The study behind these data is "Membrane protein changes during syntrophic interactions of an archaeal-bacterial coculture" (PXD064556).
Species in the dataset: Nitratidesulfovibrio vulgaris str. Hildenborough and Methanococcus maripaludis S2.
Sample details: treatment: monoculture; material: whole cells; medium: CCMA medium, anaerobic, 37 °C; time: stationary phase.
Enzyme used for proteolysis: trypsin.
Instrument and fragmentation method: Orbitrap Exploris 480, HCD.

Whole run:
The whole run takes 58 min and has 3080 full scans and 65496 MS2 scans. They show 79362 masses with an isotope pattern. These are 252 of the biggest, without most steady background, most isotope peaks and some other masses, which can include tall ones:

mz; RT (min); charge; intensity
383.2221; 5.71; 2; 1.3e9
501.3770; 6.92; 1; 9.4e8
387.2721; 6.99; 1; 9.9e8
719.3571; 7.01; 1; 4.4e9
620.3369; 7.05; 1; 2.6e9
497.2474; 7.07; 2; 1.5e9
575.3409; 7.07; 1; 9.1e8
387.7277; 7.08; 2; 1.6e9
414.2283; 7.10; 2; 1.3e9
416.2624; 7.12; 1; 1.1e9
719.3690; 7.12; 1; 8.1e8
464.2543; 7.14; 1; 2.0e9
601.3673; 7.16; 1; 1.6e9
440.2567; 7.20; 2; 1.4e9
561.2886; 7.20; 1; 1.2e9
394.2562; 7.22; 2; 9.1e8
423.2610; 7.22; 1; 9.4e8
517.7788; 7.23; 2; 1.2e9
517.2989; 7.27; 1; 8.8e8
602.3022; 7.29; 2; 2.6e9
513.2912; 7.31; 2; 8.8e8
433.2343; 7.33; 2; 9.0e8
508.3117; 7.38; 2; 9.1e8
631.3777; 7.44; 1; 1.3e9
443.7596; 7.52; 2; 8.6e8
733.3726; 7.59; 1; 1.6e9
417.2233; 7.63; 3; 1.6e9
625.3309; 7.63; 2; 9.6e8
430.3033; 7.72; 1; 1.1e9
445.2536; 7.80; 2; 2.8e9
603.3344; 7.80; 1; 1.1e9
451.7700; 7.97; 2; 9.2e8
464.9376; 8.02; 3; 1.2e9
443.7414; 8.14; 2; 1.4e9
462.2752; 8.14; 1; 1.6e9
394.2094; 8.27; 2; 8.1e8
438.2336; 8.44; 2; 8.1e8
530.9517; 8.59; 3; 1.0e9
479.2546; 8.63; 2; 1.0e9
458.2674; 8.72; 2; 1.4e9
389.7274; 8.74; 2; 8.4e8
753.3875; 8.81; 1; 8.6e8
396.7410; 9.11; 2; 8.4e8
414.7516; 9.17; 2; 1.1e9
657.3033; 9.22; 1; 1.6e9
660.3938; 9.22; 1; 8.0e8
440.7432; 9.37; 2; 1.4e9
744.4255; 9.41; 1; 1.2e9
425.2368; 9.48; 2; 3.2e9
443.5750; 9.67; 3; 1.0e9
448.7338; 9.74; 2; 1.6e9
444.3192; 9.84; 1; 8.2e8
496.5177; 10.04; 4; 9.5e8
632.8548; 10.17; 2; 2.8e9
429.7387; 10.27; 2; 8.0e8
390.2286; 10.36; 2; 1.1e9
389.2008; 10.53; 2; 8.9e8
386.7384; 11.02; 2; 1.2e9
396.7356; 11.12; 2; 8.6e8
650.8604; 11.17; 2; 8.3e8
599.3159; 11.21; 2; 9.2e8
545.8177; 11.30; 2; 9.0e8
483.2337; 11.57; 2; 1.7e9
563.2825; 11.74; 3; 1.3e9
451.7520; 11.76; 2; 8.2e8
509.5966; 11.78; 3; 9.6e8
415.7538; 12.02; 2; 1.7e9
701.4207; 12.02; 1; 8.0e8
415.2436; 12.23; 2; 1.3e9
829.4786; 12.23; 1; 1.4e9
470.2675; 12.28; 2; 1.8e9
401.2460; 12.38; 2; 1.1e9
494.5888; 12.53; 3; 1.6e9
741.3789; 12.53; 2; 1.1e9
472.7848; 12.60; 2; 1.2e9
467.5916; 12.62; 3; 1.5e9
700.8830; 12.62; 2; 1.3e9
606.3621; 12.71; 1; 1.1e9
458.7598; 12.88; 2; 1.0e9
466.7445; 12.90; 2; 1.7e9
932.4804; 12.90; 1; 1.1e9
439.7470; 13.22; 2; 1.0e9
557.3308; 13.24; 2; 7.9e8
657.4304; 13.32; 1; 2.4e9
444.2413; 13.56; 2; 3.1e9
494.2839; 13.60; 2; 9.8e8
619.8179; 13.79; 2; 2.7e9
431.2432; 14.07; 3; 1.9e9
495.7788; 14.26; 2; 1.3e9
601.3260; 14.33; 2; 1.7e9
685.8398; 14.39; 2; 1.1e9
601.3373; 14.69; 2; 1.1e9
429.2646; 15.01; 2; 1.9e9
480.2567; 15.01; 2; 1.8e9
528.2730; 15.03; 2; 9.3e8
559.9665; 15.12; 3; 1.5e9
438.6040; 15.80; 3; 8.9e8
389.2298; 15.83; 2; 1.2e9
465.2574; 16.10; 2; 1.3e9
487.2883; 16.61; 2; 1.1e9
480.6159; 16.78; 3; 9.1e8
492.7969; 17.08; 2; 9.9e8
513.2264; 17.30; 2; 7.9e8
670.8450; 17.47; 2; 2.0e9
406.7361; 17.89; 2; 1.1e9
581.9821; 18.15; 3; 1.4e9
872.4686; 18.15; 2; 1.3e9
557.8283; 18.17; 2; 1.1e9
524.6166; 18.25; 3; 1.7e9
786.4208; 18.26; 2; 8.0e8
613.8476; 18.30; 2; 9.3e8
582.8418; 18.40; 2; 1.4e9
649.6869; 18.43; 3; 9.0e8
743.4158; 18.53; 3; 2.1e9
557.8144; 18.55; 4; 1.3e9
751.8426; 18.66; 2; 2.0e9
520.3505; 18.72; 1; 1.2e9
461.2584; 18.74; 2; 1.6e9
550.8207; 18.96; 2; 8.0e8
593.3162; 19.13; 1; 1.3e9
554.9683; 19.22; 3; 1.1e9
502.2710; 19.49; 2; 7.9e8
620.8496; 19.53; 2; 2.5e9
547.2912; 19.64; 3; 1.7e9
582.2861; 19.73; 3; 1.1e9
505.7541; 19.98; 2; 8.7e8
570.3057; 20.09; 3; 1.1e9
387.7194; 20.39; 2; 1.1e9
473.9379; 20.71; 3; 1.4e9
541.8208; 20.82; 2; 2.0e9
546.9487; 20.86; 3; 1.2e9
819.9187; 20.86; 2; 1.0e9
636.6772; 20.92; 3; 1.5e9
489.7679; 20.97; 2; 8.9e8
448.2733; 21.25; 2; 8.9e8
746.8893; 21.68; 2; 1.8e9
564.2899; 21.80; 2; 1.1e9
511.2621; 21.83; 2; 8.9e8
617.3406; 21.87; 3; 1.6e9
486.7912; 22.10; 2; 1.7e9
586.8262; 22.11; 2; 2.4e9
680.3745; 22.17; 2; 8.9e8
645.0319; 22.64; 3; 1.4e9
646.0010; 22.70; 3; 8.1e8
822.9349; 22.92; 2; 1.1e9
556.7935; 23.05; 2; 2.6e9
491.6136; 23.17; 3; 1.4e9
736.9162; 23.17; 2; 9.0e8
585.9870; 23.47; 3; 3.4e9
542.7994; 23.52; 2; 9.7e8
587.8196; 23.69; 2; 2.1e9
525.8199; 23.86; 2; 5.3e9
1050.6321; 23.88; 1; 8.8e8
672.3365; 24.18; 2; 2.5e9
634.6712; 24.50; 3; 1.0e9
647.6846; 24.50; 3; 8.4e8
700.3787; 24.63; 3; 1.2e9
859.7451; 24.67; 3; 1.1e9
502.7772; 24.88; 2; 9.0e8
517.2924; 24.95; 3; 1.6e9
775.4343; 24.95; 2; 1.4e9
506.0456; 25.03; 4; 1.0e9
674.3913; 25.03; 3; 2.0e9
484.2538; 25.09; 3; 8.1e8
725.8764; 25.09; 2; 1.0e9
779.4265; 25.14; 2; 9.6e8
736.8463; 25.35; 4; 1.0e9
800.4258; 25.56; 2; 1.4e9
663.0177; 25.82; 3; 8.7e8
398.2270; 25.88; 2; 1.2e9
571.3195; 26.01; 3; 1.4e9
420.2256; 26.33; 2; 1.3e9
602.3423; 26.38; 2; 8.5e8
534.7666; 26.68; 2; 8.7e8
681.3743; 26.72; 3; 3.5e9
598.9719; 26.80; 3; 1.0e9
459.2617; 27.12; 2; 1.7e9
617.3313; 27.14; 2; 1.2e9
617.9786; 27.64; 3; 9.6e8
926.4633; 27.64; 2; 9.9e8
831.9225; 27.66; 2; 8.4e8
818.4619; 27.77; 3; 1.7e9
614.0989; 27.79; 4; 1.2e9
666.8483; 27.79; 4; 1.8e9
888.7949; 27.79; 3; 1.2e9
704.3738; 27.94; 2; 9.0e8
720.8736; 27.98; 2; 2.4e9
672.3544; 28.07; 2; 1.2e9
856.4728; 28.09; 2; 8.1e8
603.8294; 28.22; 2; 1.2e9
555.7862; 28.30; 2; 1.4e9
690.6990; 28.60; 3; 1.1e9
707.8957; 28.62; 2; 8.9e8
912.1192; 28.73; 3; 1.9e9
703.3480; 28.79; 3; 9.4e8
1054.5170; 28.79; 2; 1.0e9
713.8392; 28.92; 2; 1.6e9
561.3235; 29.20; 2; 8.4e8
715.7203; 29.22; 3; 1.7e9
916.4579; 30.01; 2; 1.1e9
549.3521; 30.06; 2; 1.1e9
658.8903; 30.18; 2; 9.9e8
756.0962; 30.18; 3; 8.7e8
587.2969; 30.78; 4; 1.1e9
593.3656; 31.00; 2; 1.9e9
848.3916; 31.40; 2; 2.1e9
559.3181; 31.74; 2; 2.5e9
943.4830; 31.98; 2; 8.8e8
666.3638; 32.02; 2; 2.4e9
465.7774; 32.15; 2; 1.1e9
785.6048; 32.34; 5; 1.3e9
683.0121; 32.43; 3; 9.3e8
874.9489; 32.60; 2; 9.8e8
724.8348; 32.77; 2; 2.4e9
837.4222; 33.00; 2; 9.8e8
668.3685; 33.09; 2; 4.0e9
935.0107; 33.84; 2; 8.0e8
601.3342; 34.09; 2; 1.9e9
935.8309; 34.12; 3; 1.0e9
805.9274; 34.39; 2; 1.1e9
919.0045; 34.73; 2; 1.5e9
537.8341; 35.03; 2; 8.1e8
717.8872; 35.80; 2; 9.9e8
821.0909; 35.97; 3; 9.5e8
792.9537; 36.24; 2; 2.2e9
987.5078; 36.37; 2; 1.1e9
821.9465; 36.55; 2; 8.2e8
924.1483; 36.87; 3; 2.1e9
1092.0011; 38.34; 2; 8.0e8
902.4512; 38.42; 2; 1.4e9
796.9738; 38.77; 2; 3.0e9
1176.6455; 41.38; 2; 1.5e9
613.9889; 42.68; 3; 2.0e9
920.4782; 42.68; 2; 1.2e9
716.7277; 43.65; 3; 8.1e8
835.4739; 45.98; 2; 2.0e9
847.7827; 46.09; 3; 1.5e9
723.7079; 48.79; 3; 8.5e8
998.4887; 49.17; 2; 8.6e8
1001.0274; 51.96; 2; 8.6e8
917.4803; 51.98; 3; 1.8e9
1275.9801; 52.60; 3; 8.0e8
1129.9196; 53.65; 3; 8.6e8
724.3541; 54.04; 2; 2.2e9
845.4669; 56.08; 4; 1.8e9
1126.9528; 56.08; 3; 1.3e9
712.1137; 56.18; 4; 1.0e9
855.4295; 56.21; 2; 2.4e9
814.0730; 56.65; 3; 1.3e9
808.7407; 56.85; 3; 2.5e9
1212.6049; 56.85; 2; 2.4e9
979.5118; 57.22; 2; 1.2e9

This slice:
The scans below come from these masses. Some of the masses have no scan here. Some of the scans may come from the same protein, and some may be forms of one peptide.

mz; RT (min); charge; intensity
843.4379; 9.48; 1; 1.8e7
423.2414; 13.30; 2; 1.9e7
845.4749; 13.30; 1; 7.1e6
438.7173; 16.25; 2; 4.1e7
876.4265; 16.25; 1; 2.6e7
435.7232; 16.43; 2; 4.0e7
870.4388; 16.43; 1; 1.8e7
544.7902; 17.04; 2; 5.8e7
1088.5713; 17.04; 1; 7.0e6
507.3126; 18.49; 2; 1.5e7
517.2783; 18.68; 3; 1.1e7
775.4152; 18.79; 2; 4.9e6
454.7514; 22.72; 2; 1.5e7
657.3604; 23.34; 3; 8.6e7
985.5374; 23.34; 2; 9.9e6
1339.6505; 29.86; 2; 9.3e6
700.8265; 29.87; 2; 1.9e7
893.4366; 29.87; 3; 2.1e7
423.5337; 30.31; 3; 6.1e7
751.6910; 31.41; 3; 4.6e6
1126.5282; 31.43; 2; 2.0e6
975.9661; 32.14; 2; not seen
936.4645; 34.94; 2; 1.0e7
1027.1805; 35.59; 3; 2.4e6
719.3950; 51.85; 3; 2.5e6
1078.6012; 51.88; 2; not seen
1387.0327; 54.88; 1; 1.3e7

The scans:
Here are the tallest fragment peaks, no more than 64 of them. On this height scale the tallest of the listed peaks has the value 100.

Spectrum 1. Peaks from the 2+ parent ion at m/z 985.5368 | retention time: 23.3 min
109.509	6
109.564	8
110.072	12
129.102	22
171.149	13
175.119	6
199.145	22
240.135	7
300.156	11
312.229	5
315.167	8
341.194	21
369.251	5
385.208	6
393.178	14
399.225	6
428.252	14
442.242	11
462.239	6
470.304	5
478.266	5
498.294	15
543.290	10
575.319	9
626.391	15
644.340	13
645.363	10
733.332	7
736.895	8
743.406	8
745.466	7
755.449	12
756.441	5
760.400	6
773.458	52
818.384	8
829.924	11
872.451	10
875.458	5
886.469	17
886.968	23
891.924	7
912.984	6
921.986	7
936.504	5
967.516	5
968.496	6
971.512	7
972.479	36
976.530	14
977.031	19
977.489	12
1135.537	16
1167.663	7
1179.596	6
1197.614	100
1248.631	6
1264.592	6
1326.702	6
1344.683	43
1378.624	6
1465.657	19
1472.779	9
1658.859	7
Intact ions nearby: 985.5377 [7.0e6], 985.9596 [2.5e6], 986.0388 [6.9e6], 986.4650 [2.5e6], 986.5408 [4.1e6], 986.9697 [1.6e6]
ID: VVIGEKFPEVEVTTTHGK (99%)
Protein: Peroxiredoxin (MMP1174, Q6LY19)
Peaks accounted for: y11 = 1197.614; b7 = 773.458; y12 = 1344.683; y16^2+ 13C = 886.968; y1-H2O = 129.102; b2 = 199.145; y3 = 341.194; prec-NH3^2+ = 977.031; y16^2+ = 886.469; b5 = 498.294; b6 = 626.391; prec-H2O^2+ = 976.530; int. IGEK = 428.252; y6 = 644.340; a2 = 171.149; b7-H2O = 755.449; imm. H = 110.072; int. IGE = 300.156; y4 = 442.242; y15^2+ = 829.924; y8 = 872.451; y5 = 543.290; y13 = 1472.779; y7 = 743.406; y13^2+ = 736.895; int. GEK = 315.167; a7 = 745.466; y9 = 971.512; int. GEKF = 462.239; int. VIGE = 399.225; y11-H2O = 1179.596; b4 = 369.251; b3 = 312.229; b16-NH3^2+ = 875.458
Looks chimeric with: STFGISNEYPDDKNLDR (2+, m/z 985.96): y1 = 175.119; b4 = 393.178; y6 = 760.400; y8 = 972.479; y9 = 1135.537; y10 = 1264.592; y11 = 1378.624; y12 = 1465.657

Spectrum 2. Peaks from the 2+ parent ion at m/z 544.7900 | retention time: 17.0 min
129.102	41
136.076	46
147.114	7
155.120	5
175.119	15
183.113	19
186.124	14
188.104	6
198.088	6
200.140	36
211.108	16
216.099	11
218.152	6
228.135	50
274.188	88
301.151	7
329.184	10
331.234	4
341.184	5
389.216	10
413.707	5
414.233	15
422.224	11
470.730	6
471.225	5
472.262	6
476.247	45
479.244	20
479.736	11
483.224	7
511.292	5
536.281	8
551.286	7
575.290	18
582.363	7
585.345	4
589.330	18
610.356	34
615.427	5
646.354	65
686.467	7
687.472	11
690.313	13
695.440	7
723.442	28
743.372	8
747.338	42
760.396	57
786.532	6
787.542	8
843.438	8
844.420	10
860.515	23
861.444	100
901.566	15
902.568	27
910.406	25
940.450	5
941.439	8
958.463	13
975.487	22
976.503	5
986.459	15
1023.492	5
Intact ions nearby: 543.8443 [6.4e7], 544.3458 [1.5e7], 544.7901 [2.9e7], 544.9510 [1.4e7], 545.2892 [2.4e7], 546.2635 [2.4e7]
ID: LNTNGLSDVR (99%)
Protein: Protein-export membrane protein SecD (secD, Q6LX30)
Peaks accounted for: y8 = 861.444; y2 = 274.188; y6 = 646.354; y7 = 760.396; b2 = 228.135; y4 = 476.247; a2 = 200.140; y9 = 975.487; y9-H2O^2+ = 479.244; y5 = 589.330; b2-NH3 = 211.108; y1 = 175.119; y9-NH3 = 958.463; y8-H2O^2+ = 422.224; y9-NH3^2+ = 479.736; int. NT = 216.099; y8-NH3 = 844.420; b3 = 329.184; y3 = 389.216; y8-H2O = 843.438; y7-NH3 = 743.372; prec-NH3^2+ = 536.281; b5-NH3 = 483.224; int. NT-CO = 188.104; int. NT-H2O = 198.088

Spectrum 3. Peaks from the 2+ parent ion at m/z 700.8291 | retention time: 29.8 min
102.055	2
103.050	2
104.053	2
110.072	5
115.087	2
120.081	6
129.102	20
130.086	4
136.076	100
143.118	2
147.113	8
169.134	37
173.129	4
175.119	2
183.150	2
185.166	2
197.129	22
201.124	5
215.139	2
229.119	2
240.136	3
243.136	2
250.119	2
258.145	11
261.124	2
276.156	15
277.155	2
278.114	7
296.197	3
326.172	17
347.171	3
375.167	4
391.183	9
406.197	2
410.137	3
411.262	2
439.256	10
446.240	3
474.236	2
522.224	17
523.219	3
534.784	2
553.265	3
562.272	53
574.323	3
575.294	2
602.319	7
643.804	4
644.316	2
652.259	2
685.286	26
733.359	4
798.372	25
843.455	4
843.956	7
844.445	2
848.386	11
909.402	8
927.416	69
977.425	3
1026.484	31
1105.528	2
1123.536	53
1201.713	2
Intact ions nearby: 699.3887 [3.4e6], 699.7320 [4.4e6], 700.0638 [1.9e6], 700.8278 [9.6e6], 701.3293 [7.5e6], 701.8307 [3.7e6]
ID: GGYPVELYMDEK (99%)
Protein: Protein-export membrane protein SecD (secD, Q6LX30)
Peaks accounted for: imm. Y = 136.076; y7 = 927.416; y9^2+ = 562.272; y9 = 1123.536; int. PV-CO = 169.134; y8 = 1026.484; y5 = 685.286; y6 = 798.372; int. PV = 197.129; y1-H2O = 129.102; int. PVE = 326.172; y4 = 522.224; y2 = 276.156; y2-H2O = 258.145; int. PVEL = 439.256; y3 = 391.183; y1 = 147.113; y7-H2O = 909.402; b3 = 278.114; int. PVELY = 602.319; int. VE-CO = 201.124; b4 = 375.167; y1-NH3 = 130.086; y10^2+ = 643.804; int. PVELYM = 733.359; int. YMD = 410.137; a5 = 446.240; y9-H2O^2+ = 553.265; int. LYMD = 523.219; a4 = 347.171; imm. E = 102.055; int. LY = 277.155; imm. M = 104.053; int. EL-CO = 215.139; int. EL = 243.136; y9-H2O = 1105.528; int. VE = 229.119; int. ELY = 406.197; b5 = 474.236; a3 = 250.119; int. YP = 261.124

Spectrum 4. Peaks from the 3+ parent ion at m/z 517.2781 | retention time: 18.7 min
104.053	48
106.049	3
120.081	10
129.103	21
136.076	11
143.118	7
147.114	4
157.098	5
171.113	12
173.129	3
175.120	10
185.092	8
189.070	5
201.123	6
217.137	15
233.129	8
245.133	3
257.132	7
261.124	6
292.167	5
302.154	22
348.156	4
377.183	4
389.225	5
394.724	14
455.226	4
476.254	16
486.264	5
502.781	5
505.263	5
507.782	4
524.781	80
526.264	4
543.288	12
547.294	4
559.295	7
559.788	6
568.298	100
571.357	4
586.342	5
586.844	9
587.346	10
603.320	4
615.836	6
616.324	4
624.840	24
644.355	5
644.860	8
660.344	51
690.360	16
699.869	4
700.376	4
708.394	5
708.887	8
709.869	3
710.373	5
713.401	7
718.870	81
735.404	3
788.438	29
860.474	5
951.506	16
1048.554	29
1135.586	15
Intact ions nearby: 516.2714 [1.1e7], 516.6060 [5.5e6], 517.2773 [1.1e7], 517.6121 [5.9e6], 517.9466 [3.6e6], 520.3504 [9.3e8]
ID: LGMISPYKGNNTVR (99%)
Protein: Peroxiredoxin (MMP1174, Q6LY19)
Peaks accounted for: y10^2+ = 568.298; y13^2+ = 718.870; y9^2+ = 524.781; y6 = 660.344; imm. M = 104.053; y7 = 788.438; y9 = 1048.554; y11^2+ = 624.840; b3 = 302.154; y12^2+ = 690.360; y8 = 951.506; y8^2+ = 476.254; int. MI-CO = 217.137; y10 = 1135.586; y7^2+ = 394.724; b2 = 171.113; imm. Y = 136.076; y1 = 175.120; int. PY-CO = 233.129; int. SP = 185.092; y10-H2O^2+ = 559.295; a2 = 143.118; int. IS = 201.123; int. PY = 261.124; y10-NH3^2+ = 559.788; y11-H2O^2+ = 615.836; int. GM = 189.070; int. YK = 292.167; int. SP-CO = 157.098; y13-H2O^2+ 13C = 710.373; y5 = 603.320; y11-NH3^2+ = 616.324; int. SPY = 348.156; int. IS-CO = 173.129; int. MI = 245.133; y13-H2O^2+ = 709.869

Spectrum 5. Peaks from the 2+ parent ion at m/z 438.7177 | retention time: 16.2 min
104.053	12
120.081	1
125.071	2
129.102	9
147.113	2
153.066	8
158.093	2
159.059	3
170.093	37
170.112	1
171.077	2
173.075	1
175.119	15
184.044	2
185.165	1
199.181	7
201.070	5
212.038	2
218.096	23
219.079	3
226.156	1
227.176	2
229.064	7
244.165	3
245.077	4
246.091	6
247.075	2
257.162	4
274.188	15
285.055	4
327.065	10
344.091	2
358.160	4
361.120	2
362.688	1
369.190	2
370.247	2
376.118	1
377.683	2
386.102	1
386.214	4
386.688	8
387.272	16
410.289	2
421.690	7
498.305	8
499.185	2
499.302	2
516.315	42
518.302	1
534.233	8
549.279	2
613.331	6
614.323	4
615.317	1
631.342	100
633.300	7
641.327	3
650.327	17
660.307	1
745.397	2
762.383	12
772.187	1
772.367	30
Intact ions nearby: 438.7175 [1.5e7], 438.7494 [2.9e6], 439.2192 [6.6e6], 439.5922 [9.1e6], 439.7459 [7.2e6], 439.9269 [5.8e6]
ID: NMDEIVR (99%)
Protein: Peroxiredoxin (MMP1174, Q6LY19)
Peaks accounted for: y5 = 631.342; y4 = 516.315; a2 = 218.096; y3 = 387.272; y1 = 175.119; y2 = 274.188; y6 = 762.383; imm. M = 104.053; y4-H2O = 498.305; b2-NH3 = 229.064; b2 = 246.091; y5-H2O = 613.331; y2-NH3 = 257.162; int. DE = 245.077; int. DEI = 358.160; int. MD-CO = 219.079; b3 = 361.120; int. MD = 247.075; y1-NH3 = 158.093; y3-NH3 = 370.247; b3-NH3 = 344.091; int. MDE = 376.118

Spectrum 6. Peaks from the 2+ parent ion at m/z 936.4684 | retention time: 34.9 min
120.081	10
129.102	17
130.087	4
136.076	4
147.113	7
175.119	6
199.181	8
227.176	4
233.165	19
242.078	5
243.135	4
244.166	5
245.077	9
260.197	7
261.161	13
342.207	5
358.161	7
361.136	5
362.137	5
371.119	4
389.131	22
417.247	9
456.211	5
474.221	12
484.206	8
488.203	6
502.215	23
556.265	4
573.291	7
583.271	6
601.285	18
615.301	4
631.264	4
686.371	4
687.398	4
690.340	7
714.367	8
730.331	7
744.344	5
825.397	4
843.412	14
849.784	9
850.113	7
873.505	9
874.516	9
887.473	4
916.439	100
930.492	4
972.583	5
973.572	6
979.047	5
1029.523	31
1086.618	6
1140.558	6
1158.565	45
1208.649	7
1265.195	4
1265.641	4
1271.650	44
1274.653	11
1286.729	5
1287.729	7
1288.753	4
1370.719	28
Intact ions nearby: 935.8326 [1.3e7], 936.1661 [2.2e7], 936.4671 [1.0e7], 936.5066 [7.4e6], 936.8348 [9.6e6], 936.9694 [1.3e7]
ID: GSDEIVIEIPESADLER (99%)
Protein: Protein-export membrane protein SecD (secD, Q6LX30)
Peaks accounted for: y8 = 916.439; y10 = 1158.565; y11 = 1271.650; y9 = 1029.523; y12 = 1370.719; b5 = 502.215; b4 = 389.131; b6 = 601.285; b8 = 843.412; a5 = 474.221; y3 = 417.247; int. DE = 245.077; b5-H2O = 484.206; b7 = 714.367; a6 = 573.291; y6 = 690.340; int. DEI = 358.161; b6-H2O = 583.271; y10-H2O = 1140.558; y1 = 175.119; a4 = 361.136; b3-H2O = 242.078; b4-H2O = 371.119; b8-H2O = 825.397; a7 = 686.371; int. EI = 243.135

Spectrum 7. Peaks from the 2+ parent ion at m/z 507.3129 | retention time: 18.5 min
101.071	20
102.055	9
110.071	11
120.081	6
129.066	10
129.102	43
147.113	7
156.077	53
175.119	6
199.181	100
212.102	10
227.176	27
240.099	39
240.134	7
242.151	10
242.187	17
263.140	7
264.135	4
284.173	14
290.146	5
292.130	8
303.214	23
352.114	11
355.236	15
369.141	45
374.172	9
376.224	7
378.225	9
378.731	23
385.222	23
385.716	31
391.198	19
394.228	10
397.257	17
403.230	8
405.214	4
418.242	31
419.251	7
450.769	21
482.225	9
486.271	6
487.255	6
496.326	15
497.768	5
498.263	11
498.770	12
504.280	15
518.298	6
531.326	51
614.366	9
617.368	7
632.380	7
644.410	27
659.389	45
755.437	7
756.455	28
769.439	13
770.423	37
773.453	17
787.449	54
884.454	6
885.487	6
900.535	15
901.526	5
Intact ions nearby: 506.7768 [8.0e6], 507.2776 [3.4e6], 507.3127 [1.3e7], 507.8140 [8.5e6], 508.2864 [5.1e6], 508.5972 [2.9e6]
ID: IIQYVLKH (99%)
Protein: Protein-export membrane protein SecD (secD, Q6LX30)
Peaks accounted for: a2 = 199.181; y6 = 787.449; y1 = 156.077; y5 = 659.389; y6-NH3 = 770.423; y6-NH3^2+ = 385.716; b2 = 227.176; y7^2+ = 450.769; imm. Q = 101.071; int. QYV = 391.198; int. LK = 242.187; y3 = 397.257; b3 = 355.236; y7 = 900.535; int. IQYV = 504.280; y4 = 496.326; y2 = 284.173; imm. H = 110.071; y6^2+ = 394.228; int. IQ = 242.151; int. QY = 292.130; int. YV = 263.140; b5 = 617.368; int. YVL = 376.224; b4 = 518.298; int. QY-CO = 264.135; int. IQY = 405.214

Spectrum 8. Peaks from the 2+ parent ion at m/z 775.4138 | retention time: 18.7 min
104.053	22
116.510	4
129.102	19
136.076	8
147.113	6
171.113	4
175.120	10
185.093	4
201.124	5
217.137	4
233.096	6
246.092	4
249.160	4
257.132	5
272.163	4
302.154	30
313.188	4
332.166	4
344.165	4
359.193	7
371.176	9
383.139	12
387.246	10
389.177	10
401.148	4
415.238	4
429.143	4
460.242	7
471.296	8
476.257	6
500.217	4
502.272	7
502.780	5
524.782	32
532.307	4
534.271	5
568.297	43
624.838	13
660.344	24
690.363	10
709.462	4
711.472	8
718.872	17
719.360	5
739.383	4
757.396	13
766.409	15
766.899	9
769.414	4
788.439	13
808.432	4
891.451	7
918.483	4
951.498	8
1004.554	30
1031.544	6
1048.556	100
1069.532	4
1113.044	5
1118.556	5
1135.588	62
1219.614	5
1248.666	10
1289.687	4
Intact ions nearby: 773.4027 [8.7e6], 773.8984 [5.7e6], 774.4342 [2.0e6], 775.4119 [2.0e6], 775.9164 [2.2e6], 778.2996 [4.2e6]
The same neutral mass as scan 4, at another charge and at about the same time. Shared peaks include scan 4's y8^2+, y9, y9^2+, y10, y10^2+, y11^2+, y12^2+ and y13^2+.
ID: LGMISPYKGNNTVR (99%)
Protein: Peroxiredoxin (MMP1174, Q6LY19)
Peaks accounted for: y9 = 1048.556; y10 = 1135.588; y10^2+ = 568.297; y9^2+ = 524.782; b3 = 302.154; y6 = 660.344; imm. M = 104.053; y13^2+ = 718.872; prec-H2O^2+ = 766.409; y11^2+ = 624.838; y7 = 788.439; y12^2+ = 690.363; y11 = 1248.666; a4 = 387.246; y1 = 175.120; prec-NH3^2+ = 766.899; y8 = 951.498; imm. Y = 136.076; b5 = 502.272; y8^2+ = 476.257; int. IS = 201.124; y10-NH3 = 1118.556; b4 = 415.238; int. SP = 185.093; int. MIS = 332.166; b2 = 171.113

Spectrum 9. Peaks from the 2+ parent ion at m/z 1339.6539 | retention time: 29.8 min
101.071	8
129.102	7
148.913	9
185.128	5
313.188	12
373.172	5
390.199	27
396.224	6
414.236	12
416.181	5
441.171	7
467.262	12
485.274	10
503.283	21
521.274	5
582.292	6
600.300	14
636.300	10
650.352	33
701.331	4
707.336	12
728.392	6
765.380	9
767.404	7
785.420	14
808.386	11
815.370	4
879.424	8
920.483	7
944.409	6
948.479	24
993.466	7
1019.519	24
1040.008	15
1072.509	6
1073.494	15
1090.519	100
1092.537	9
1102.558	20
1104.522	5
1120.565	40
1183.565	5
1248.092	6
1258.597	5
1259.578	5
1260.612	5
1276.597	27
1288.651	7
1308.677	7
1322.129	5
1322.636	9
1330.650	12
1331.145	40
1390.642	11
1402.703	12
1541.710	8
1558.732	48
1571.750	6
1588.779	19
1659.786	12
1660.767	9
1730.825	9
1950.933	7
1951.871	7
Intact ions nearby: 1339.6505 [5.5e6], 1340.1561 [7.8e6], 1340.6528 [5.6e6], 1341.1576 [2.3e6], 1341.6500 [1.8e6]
ID: ALQTADKGYATPANWPNNDFLNEK (99%)
Protein: Peroxiredoxin (MMP1174, Q6LY19)
Peaks accounted for: y9 = 1090.519; y13 = 1558.732; prec-NH3^2+ = 1331.145; b11 = 1120.565; y5 = 650.352; y10 = 1276.597; y3 = 390.199; b10 = 1019.519; b9 = 948.479; y4 = 503.283; b11-H2O = 1102.558; b15 = 1588.779; y18^2+ = 1040.008; y9-NH3 = 1073.494; b8 = 785.420; b6 = 600.300; y14 = 1659.786; prec-H2O^2+ = 1330.650; b14 = 1402.703; b4 = 414.236; b3 = 313.188; b5-H2O = 467.262; y11 = 1390.642; b5 = 485.274; y6 = 765.380; y15 = 1730.825; y13-NH3 = 1541.710; y7 = 879.424; imm. Q = 101.071; a9 = 920.483; y8 = 993.466; b13 = 1288.651; b8-H2O = 767.404; y1-H2O = 129.102; int. PNND = 441.171; b7 = 728.392; b4-H2O = 396.224; y9-H2O = 1072.509; b15-NH3 = 1571.750; b6-H2O = 582.292; y21^2+ = 1183.565; int. QTAD = 416.181; y10-NH3 = 1259.578; b2 = 185.128; y3-NH3 = 373.172; y10-H2O = 1258.597; int. PNNDFL = 701.331

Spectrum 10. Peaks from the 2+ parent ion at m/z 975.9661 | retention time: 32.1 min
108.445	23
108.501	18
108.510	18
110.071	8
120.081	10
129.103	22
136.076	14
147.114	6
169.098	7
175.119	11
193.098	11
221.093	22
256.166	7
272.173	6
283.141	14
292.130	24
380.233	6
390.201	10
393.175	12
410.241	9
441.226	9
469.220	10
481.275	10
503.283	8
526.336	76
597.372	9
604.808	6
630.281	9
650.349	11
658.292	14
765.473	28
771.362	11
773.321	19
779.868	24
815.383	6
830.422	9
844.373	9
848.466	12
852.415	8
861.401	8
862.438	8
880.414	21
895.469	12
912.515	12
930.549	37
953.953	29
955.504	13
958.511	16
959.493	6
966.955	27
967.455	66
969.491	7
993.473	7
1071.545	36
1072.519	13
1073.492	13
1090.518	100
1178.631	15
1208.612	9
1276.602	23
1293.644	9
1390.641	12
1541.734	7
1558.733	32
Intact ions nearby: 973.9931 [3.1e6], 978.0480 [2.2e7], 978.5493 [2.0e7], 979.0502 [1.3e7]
Compared with scan 9, the neutral mass is about 727.38 Da lighter. The peaks in common include that scan's y3, y4, y5, y8, y9, y10, y11 and y13. Shifted by that mass: scan 9's b15 to 861.401 (b8 here).
ID: GYATPANWPNNDFLNEK (90%)
Protein: Peroxiredoxin (MMP1174, Q6LY19)
Peaks accounted for: y9 = 1090.518; prec-NH3^2+ = 967.455; y13 = 1558.733; prec-H2O^2+ = 966.955; b3 = 292.130; y13^2+ = 779.868; y10 = 1276.602; b2 = 221.093; y1-H2O = 129.103; int. PAN = 283.141; b7-NH3 = 658.292; imm. Y = 136.076; y9-H2O = 1072.519; y9-NH3 = 1073.492; b4 = 393.175; y11 = 1390.641; y5 = 650.349; y13-NH3^2+ = 771.362; a2 = 193.098; imm. F = 120.081; int. PANW = 469.220; y3 = 390.201; y10-NH3^2+ = 630.281; b8-NH3 = 844.373; y4 = 503.283; b8 = 861.401; y8 = 993.473; int. PA = 169.098; y1 = 147.114

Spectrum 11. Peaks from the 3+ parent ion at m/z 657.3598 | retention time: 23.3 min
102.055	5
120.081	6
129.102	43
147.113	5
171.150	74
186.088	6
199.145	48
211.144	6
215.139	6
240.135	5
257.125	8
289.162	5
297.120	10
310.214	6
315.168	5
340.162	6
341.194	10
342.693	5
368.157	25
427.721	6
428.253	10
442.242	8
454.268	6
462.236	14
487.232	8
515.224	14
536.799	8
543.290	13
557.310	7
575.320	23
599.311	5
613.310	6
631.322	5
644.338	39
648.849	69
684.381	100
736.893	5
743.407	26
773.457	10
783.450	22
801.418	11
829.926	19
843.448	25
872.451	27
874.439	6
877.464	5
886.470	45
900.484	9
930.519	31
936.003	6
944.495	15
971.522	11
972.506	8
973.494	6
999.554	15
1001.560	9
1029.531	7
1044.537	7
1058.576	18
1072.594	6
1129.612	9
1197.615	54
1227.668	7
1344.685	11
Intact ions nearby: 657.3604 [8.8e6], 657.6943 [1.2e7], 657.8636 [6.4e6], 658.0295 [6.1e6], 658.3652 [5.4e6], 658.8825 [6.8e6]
The same neutral mass as scan 1, in a different charge state and at about the same time. The peaks in common include scan 1's y7, y8, y9, y11, y12, y13^2+, y15^2+ and y16^2+.
ID: VVIGEKFPEVEVTTTHGK (99%)
Protein: Peroxiredoxin (MMP1174, Q6LY19)
Peaks accounted for: a2 = 171.150; y11 = 1197.615; b2 = 199.145; y16^2+ = 886.470; y1-H2O = 129.102; y6 = 644.338; y8 = 872.451; y7 = 743.407; y15^2+ = 829.926; b9 = 999.554; int. GEKF = 462.236; y5 = 543.290; y12 = 1344.685; y9 = 971.522; y14^2+ = 801.418; y3 = 341.194; b7 = 773.457; int. IGEK = 428.253; y4 = 442.242; b11 = 1227.668; y17^2+ = 936.003; int. TTH = 340.162; y8-H2O^2+ = 427.721; imm. F = 120.081; y1 = 147.113; y16-H2O^2+ = 877.464; imm. E = 102.055; int. GEK = 315.168; y11^2+ = 599.311; y13^2+ = 736.893

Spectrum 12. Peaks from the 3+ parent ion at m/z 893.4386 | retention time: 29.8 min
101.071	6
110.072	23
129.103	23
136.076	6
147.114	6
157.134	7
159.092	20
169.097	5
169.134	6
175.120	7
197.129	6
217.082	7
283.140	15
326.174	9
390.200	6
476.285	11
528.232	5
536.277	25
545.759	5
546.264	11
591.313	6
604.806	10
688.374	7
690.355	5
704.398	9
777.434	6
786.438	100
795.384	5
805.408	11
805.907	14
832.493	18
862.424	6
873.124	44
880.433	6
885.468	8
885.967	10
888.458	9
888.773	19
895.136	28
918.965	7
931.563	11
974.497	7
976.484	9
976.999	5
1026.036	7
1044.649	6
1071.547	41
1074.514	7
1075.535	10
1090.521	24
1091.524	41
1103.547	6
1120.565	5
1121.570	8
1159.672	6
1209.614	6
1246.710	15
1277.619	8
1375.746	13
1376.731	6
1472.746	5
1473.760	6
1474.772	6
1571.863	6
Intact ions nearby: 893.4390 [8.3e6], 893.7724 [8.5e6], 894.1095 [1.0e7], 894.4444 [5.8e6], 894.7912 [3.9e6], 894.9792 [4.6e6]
Same neutral mass as scan 9, at another charge and at about the same time. The peaks in common include that scan's b11, y3 and y9.
ID: ALQTADKGYATPANWPNNDFLNEK (60%); another sequence or form (40%)
Protein: Peroxiredoxin (MMP1174, Q6LY19), if the peptide is right
Peaks accounted for: y9 = 1090.521; y1-H2O = 129.103; imm. W = 159.092; a2 = 157.134; imm. Y = 136.076; imm. Q = 101.071; b11-NH3 = 1103.547; y3 = 390.200; y1 = 147.114; y9^2+ = 545.759; b11 = 1120.565

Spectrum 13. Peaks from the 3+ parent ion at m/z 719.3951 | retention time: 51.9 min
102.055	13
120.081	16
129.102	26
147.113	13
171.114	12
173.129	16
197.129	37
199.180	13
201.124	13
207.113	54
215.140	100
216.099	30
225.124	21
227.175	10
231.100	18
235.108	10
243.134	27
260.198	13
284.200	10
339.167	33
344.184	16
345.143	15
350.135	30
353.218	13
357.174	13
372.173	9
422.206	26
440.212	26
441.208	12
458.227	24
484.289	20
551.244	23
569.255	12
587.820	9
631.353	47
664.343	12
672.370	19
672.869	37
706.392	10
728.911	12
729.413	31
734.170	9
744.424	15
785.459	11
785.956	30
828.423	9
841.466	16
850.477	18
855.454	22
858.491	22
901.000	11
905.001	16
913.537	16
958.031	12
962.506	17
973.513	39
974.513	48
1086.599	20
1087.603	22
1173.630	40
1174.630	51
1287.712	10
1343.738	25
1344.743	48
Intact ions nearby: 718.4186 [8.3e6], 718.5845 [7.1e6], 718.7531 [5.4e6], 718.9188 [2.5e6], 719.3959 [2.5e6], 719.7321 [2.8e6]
ID: ELNTELIGLSIDQVFSHIK (99%)
Protein: Peroxiredoxin (MMP1174, Q6LY19)
Peaks accounted for: a2 = 215.140; int. FS-CO = 207.113; y10 13C = 1174.630; y8 13C = 974.513; y5 = 631.353; y10 = 1173.630; y8 = 973.513; b3-H2O = 339.167; int. NT = 216.099; b2 = 243.134; b4-H2O = 440.212; y1-H2O = 129.102; y12 = 1343.738; b4 = 458.227; y7 = 858.491; y9 13C = 1087.603; b2-H2O = 225.124; y9 = 1086.599; y4 = 484.289; y12^2+ = 672.370; int. TE = 231.100; imm. F = 120.081; int. TEL = 344.184; int. LS-CO = 173.129; y7-NH3 = 841.466; int. NTE = 345.143; b3 = 357.174; int. LS = 201.124; y1 = 147.113; y2 = 260.198; a1 = 102.055; int. LI-CO = 199.180; y13^2+ = 728.911; int. IG = 171.114; b5-H2O = 569.255; y14^2+ = 785.459; int. LI = 227.175; int. LIG = 284.200; int. FS = 235.108

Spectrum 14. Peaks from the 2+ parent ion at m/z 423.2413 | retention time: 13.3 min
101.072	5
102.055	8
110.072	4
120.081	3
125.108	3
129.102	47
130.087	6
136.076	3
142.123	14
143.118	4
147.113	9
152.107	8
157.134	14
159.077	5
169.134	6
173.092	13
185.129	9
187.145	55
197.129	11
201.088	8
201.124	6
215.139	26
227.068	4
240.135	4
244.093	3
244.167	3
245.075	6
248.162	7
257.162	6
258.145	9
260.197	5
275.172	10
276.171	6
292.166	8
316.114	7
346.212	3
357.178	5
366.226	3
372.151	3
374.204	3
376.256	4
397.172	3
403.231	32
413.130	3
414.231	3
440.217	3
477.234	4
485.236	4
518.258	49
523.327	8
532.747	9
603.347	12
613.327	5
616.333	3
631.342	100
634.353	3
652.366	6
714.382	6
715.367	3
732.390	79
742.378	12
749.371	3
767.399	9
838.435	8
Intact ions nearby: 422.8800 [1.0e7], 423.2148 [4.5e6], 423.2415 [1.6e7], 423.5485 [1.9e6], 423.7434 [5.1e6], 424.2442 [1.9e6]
ID: LTLDGAQK (99%)
Protein: Protein-export membrane protein SecD (secD, Q6LX30)
Peaks accounted for: y6 = 631.342; y7 = 732.390; a2 = 187.145; y5 = 518.258; y1-H2O = 129.102; y4 = 403.231; b2 = 215.139; b2-H2O = 197.129; y2 = 275.172; y2-NH3 = 258.145; y1 = 147.113; y1-NH3 = 130.087; y7-H2O = 714.382; y2-H2O = 257.162; y6-H2O = 613.327; int. LDGA = 357.178; imm. Q = 101.072; int. DGA = 244.093; int. DGAQ = 372.151; y3 = 346.212; prec-H2O^2+ = 414.231; y7-NH3 = 715.367
Looks chimeric with: LAEDADEFKTK (3+, m/z 422.88): b2 = 185.129; y2 = 248.162; y3 = 376.256; y4 = 523.327; y5 = 652.366; y6 = 767.399; y7 = 838.435

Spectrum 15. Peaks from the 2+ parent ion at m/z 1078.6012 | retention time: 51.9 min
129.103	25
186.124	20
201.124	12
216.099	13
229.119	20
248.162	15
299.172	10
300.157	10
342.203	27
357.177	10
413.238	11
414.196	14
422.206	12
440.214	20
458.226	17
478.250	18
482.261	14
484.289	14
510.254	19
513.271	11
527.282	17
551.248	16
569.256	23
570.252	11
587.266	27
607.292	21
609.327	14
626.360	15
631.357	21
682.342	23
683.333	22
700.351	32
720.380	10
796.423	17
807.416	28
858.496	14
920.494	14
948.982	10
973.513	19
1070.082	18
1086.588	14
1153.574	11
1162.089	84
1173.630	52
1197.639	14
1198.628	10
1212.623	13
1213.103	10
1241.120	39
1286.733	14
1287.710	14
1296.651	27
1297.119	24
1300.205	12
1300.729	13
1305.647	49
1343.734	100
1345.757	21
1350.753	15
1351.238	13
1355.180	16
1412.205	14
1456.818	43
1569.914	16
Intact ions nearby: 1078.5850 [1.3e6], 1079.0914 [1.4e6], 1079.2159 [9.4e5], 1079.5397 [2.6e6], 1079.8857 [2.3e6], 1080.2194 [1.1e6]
The same neutral mass as scan 13, in a different charge state and at about the same time. Recurring here: scan 13's b3, b4, y4, y5, y8, y9, y10 and y12.
ID: ELNTELIGLSIDQVFSHIK (90%)
Protein: Peroxiredoxin (MMP1174, Q6LY19)
Peaks accounted for: y12 = 1343.734; y10 = 1173.630; y13 = 1456.818; b6 = 700.351; b5 = 587.266; y1-H2O = 129.103; b5-H2O = 569.256; b6-H2O = 682.342; b6-NH3 = 683.333; y5 = 631.357; int. ID = 229.119; b4-H2O = 440.214; y8 = 973.513; prec-NH3^2+ = 1070.082; b4 = 458.226; y14 = 1569.914; y9 = 1086.588; y4 = 484.289; int. NT = 216.099; int. LS = 201.124; int. ELIG = 413.238; b17^2+ = 948.982; b3 = 357.177

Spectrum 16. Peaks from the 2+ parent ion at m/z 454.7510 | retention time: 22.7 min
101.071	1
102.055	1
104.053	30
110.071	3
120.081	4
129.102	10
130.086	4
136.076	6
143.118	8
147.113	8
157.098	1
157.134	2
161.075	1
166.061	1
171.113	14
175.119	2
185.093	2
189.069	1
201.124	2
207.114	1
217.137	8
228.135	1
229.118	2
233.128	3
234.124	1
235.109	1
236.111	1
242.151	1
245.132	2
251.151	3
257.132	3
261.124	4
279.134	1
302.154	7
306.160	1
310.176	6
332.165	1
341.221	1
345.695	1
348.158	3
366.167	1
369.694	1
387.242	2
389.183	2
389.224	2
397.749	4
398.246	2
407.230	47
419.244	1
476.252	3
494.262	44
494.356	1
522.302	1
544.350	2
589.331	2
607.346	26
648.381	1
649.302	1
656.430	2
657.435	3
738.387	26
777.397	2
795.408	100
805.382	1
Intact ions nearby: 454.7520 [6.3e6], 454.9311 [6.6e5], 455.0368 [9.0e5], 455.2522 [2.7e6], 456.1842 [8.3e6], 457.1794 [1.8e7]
Compared with scan 4, this peptide measures about 641.33 Da lighter. Recurring here: that scan's b2 and b3. Moved by the same mass, divided by the ion's charge: that scan's y7 to 147.113 (y1 here), y8 to 310.176 (y2 here), y9 to 407.230 (y3 here), y10 to 494.262 (y4 here), y12^2+ to 369.694 (y6^2+ here).
ID: LGMISPYK (99%)
Protein: Peroxiredoxin (MMP1174, Q6LY19)
Peaks accounted for: y7 = 795.408; y3 = 407.230; y4 = 494.262; imm. M = 104.053; y5 = 607.346; y6 = 738.387; b2 = 171.113; y1-H2O = 129.102; y1 = 147.113; int. MI-CO = 217.137; a2 = 143.118; b3 = 302.154; y2 = 310.176; imm. Y = 136.076; int. PY = 261.124; y1-NH3 = 130.086; y4-H2O = 476.252; int. PY-CO = 233.128; int. SPY = 348.158; int. SP = 185.093; y5-H2O = 589.331; int. IS = 201.124; int. GMIS = 389.183; int. MI = 245.132; y7-H2O = 777.397; y6^2+ = 369.694; int. GM = 189.069; int. SP-CO = 157.098; int. MIS = 332.165; int. GM-CO = 161.075

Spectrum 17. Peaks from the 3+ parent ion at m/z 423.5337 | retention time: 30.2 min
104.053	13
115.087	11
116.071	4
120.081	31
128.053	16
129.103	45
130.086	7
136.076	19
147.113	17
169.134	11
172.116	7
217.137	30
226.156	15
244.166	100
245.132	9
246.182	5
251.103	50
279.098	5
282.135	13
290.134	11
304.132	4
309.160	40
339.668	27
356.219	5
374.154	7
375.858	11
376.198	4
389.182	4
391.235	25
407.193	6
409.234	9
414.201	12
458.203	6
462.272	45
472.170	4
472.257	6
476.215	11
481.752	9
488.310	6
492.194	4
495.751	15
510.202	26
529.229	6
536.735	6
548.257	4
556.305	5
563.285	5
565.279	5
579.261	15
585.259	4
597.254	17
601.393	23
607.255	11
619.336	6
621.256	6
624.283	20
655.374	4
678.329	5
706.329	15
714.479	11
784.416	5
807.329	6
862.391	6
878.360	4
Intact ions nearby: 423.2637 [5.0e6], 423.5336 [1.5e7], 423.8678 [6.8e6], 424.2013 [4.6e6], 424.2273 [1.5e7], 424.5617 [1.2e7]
ID: none found

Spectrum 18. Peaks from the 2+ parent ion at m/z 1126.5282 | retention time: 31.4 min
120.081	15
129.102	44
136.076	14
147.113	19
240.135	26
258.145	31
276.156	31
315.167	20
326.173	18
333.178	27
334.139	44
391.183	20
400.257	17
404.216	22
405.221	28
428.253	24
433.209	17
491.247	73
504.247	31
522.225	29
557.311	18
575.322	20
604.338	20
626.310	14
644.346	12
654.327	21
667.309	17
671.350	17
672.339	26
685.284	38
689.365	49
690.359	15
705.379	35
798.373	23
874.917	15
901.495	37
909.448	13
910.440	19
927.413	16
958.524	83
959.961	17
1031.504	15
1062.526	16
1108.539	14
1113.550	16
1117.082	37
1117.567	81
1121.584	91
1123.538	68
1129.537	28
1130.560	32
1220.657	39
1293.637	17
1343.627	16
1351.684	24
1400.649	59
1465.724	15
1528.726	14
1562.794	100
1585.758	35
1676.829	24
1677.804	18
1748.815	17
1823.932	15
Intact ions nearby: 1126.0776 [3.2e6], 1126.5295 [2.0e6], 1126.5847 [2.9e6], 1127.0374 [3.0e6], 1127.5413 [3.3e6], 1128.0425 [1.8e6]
Against scan 3, this peptide measures about 851.40 Da heavier. The peaks in common include scan 3's y1, y2, y3, y4, y5, y6, y7 and y9. Shifted by that mass: scan 3's b3 to 1129.537 (b11 here).
ID: FADVAYGKGGYPVELYMDEK (90%)
Protein: Protein-export membrane protein SecD (secD, Q6LX30)
Peaks accounted for: y9 = 1123.538; y12 = 1400.649; b3 = 334.139; y1-H2O = 129.102; y5 = 685.284; y14 = 1585.758; y2-H2O = 258.145; b5 = 504.247; y2 = 276.156; y4 = 522.225; b11 = 1129.537; y6 = 798.373; b13-H2O^2+ = 654.327; y3 = 391.183; y16^2+ = 910.440; y1 = 147.113; int. PVE = 326.173; b4 = 433.209; y15 = 1748.815; b6 = 667.309; y17^2+ = 959.961; y7 = 927.413; y11 = 1343.627; y15^2+ = 874.917; imm. F = 120.081; imm. Y = 136.076; y13 = 1528.726; b9 = 909.448
Looks chimeric with: EKGIFNPNMVYGPVTISAGEK (2+, m/z 1126.08): b3 = 315.167; y3 = 333.178; y4 = 404.216; b4 = 428.253; y5 = 491.247; b5 = 575.322; b6 = 689.365; y7 = 705.379; y9 = 901.495; y10 = 958.524; b9 = 1031.504; y11 = 1121.584; y12 = 1220.657; b11 = 1293.637; y15 = 1562.794; y16 = 1676.829

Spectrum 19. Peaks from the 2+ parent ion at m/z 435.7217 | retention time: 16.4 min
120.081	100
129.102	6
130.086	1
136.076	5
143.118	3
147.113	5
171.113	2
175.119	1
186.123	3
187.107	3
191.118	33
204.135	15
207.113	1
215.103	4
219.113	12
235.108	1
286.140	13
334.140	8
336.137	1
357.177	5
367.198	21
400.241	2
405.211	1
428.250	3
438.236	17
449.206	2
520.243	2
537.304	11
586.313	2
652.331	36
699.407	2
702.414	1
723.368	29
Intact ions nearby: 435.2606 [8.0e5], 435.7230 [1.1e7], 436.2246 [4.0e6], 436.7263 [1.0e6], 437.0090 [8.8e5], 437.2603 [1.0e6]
Compared with scan 18, the neutral mass is about 1381.61 Da lighter. Recurring here: scan 18's b3 and y1. Moved by the same mass: that scan's y15 to 367.198 (y3 here).
ID: FADVAYGK (99%)
Protein: Protein-export membrane protein SecD (secD, Q6LX30)
Peaks accounted for: imm. F = 120.081; y6 = 652.331; a2 = 191.118; y7 = 723.368; y3 = 367.198; y4 = 438.236; y2 = 204.135; int. ADV = 286.140; b2 = 219.113; y5 = 537.304; b3 = 334.140; y1-H2O = 129.102; int. ADVA = 357.177; imm. Y = 136.076; y1 = 147.113; int. DV = 215.103; y2-NH3 = 187.107; int. VA-CO = 143.118; y2-H2O = 186.123; int. VA = 171.113; int. DVAY = 449.206; y1-NH3 = 130.086; int. AY-CO = 207.113; int. AY = 235.108

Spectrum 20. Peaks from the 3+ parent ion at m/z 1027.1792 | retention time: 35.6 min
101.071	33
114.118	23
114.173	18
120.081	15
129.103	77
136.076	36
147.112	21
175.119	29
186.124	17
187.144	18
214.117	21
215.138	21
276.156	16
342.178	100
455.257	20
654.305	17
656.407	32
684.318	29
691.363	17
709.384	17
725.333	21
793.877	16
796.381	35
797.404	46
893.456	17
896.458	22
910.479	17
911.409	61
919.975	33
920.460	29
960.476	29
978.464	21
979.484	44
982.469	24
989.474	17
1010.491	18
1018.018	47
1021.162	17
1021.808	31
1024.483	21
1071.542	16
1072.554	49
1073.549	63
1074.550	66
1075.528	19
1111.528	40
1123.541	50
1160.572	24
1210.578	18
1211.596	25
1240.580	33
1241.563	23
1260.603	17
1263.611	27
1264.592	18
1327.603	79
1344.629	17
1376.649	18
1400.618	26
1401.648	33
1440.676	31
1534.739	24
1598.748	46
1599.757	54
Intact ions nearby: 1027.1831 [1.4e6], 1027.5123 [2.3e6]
ID: LTLDGAQKFADVAYGKGGYPVELYMDEK picked at isotope +1 (60%); another sequence or form (40%)
Protein: Protein-export membrane protein SecD (secD, Q6LX30), if the peptide is right
Peaks accounted for: y1-H2O = 129.103; y9 = 1123.541; b20-H2O^2+ = 1018.018; imm. Y = 136.076; imm. Q = 101.071; y12 = 1400.618; b11 = 1160.572; y1 = 147.112; b2 = 215.138; a2 = 187.144; prec-NH3^3+ = 1021.162; y2 = 276.156; imm. F = 120.081

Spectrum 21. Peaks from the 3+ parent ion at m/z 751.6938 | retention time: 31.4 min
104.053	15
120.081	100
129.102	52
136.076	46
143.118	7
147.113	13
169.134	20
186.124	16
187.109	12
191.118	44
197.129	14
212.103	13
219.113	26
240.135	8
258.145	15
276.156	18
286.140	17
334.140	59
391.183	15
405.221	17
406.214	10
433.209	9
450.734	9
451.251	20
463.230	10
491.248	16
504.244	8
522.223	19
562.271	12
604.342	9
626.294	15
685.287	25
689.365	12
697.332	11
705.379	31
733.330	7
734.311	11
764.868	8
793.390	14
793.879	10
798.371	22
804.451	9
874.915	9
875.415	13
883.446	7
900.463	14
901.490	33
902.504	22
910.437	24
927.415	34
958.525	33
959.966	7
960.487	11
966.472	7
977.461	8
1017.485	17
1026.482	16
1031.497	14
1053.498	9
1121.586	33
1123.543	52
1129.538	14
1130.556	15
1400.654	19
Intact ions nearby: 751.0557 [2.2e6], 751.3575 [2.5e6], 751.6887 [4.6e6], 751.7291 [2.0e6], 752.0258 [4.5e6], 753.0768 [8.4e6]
ID: FADVAYGKGGYPVELYMDEK picked at isotope +1 (99%)
Protein: Protein-export membrane protein SecD (secD, Q6LX30)
Peaks accounted for: imm. F = 120.081; b3 = 334.140; y9 = 1123.543; y1-H2O = 129.102; imm. Y = 136.076; a2 = 191.118; y7 = 927.415; b2 = 219.113; y5 = 685.287; y16^2+ = 910.437; y6 = 798.371; int. PV-CO = 169.134; y12 = 1400.654; y4 = 522.223; y2 = 276.156; int. ADV = 286.140; y18^2+ = 1017.485; y8 = 1026.482; int. GK = 186.124; y3 = 391.183; y2-H2O = 258.145; imm. M = 104.053; int. PV = 197.129; y14^2+ = 793.390; b11 = 1129.538; y1 = 147.113; y15^2+ 13C = 875.415; y9^2+ = 562.271; b4 = 433.209; y15^2+ = 874.915; y13^2+ = 764.868; b5 = 504.244; y17^2+ = 959.966; b10 = 966.472

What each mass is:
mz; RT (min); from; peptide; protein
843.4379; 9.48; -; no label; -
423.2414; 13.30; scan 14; LTLDGAQK; secD
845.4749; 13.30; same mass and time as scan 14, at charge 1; LTLDGAQK; secD
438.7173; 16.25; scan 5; NMDEIVR; MMP1174
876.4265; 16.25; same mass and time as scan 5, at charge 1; NMDEIVR; MMP1174
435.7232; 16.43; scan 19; FADVAYGK; secD
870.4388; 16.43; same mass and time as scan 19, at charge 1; FADVAYGK; secD
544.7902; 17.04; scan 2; LNTNGLSDVR; secD
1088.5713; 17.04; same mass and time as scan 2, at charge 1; LNTNGLSDVR; secD
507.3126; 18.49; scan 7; IIQYVLKH; secD
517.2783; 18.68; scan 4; LGMISPYKGNNTVR; MMP1174
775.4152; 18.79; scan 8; LGMISPYKGNNTVR; MMP1174
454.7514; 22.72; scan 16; LGMISPYK; MMP1174
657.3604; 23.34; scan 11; VVIGEKFPEVEVTTTHGK; MMP1174
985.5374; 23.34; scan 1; VVIGEKFPEVEVTTTHGK; MMP1174
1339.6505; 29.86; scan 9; ALQTADKGYATPANWPNNDFLNEK; MMP1174
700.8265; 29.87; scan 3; GGYPVELYMDEK; secD
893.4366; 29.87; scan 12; ALQTADKGYATPANWPNNDFLNEK (uncertain); MMP1174, if the peptide is right
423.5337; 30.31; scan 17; no label; -
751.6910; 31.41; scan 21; FADVAYGKGGYPVELYMDEK picked at isotope +1; secD
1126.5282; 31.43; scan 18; FADVAYGKGGYPVELYMDEK; secD
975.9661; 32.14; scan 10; GYATPANWPNNDFLNEK; MMP1174
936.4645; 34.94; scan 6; GSDEIVIEIPESADLER; secD
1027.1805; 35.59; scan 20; LTLDGAQKFADVAYGKGGYPVELYMDEK picked at isotope +1 (uncertain); secD, if the peptide is right
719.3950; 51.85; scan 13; ELNTELIGLSIDQVFSHIK; MMP1174
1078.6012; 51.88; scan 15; ELNTELIGLSIDQVFSHIK; MMP1174
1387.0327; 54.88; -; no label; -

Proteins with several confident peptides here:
- Scans 1, 4, 5, 8, 9, 10, 11, 13, 15 and 16: 7 peptides of Peroxiredoxin (MMP1174, Q6LY19). These scans cover residues 2-19, 62-80, 109-122, 146-152 and 156-179 of its 217 residues. Scan 12 may belong here too.
- Scans 2, 3, 6, 7, 14, 18, 19 and 21: 7 peptides of Protein-export membrane protein SecD (secD, Q6LX30). These scans cover residues 64-73, 78-94, 139-166 and 381-388 of its 388 residues. Scan 20 may belong here too.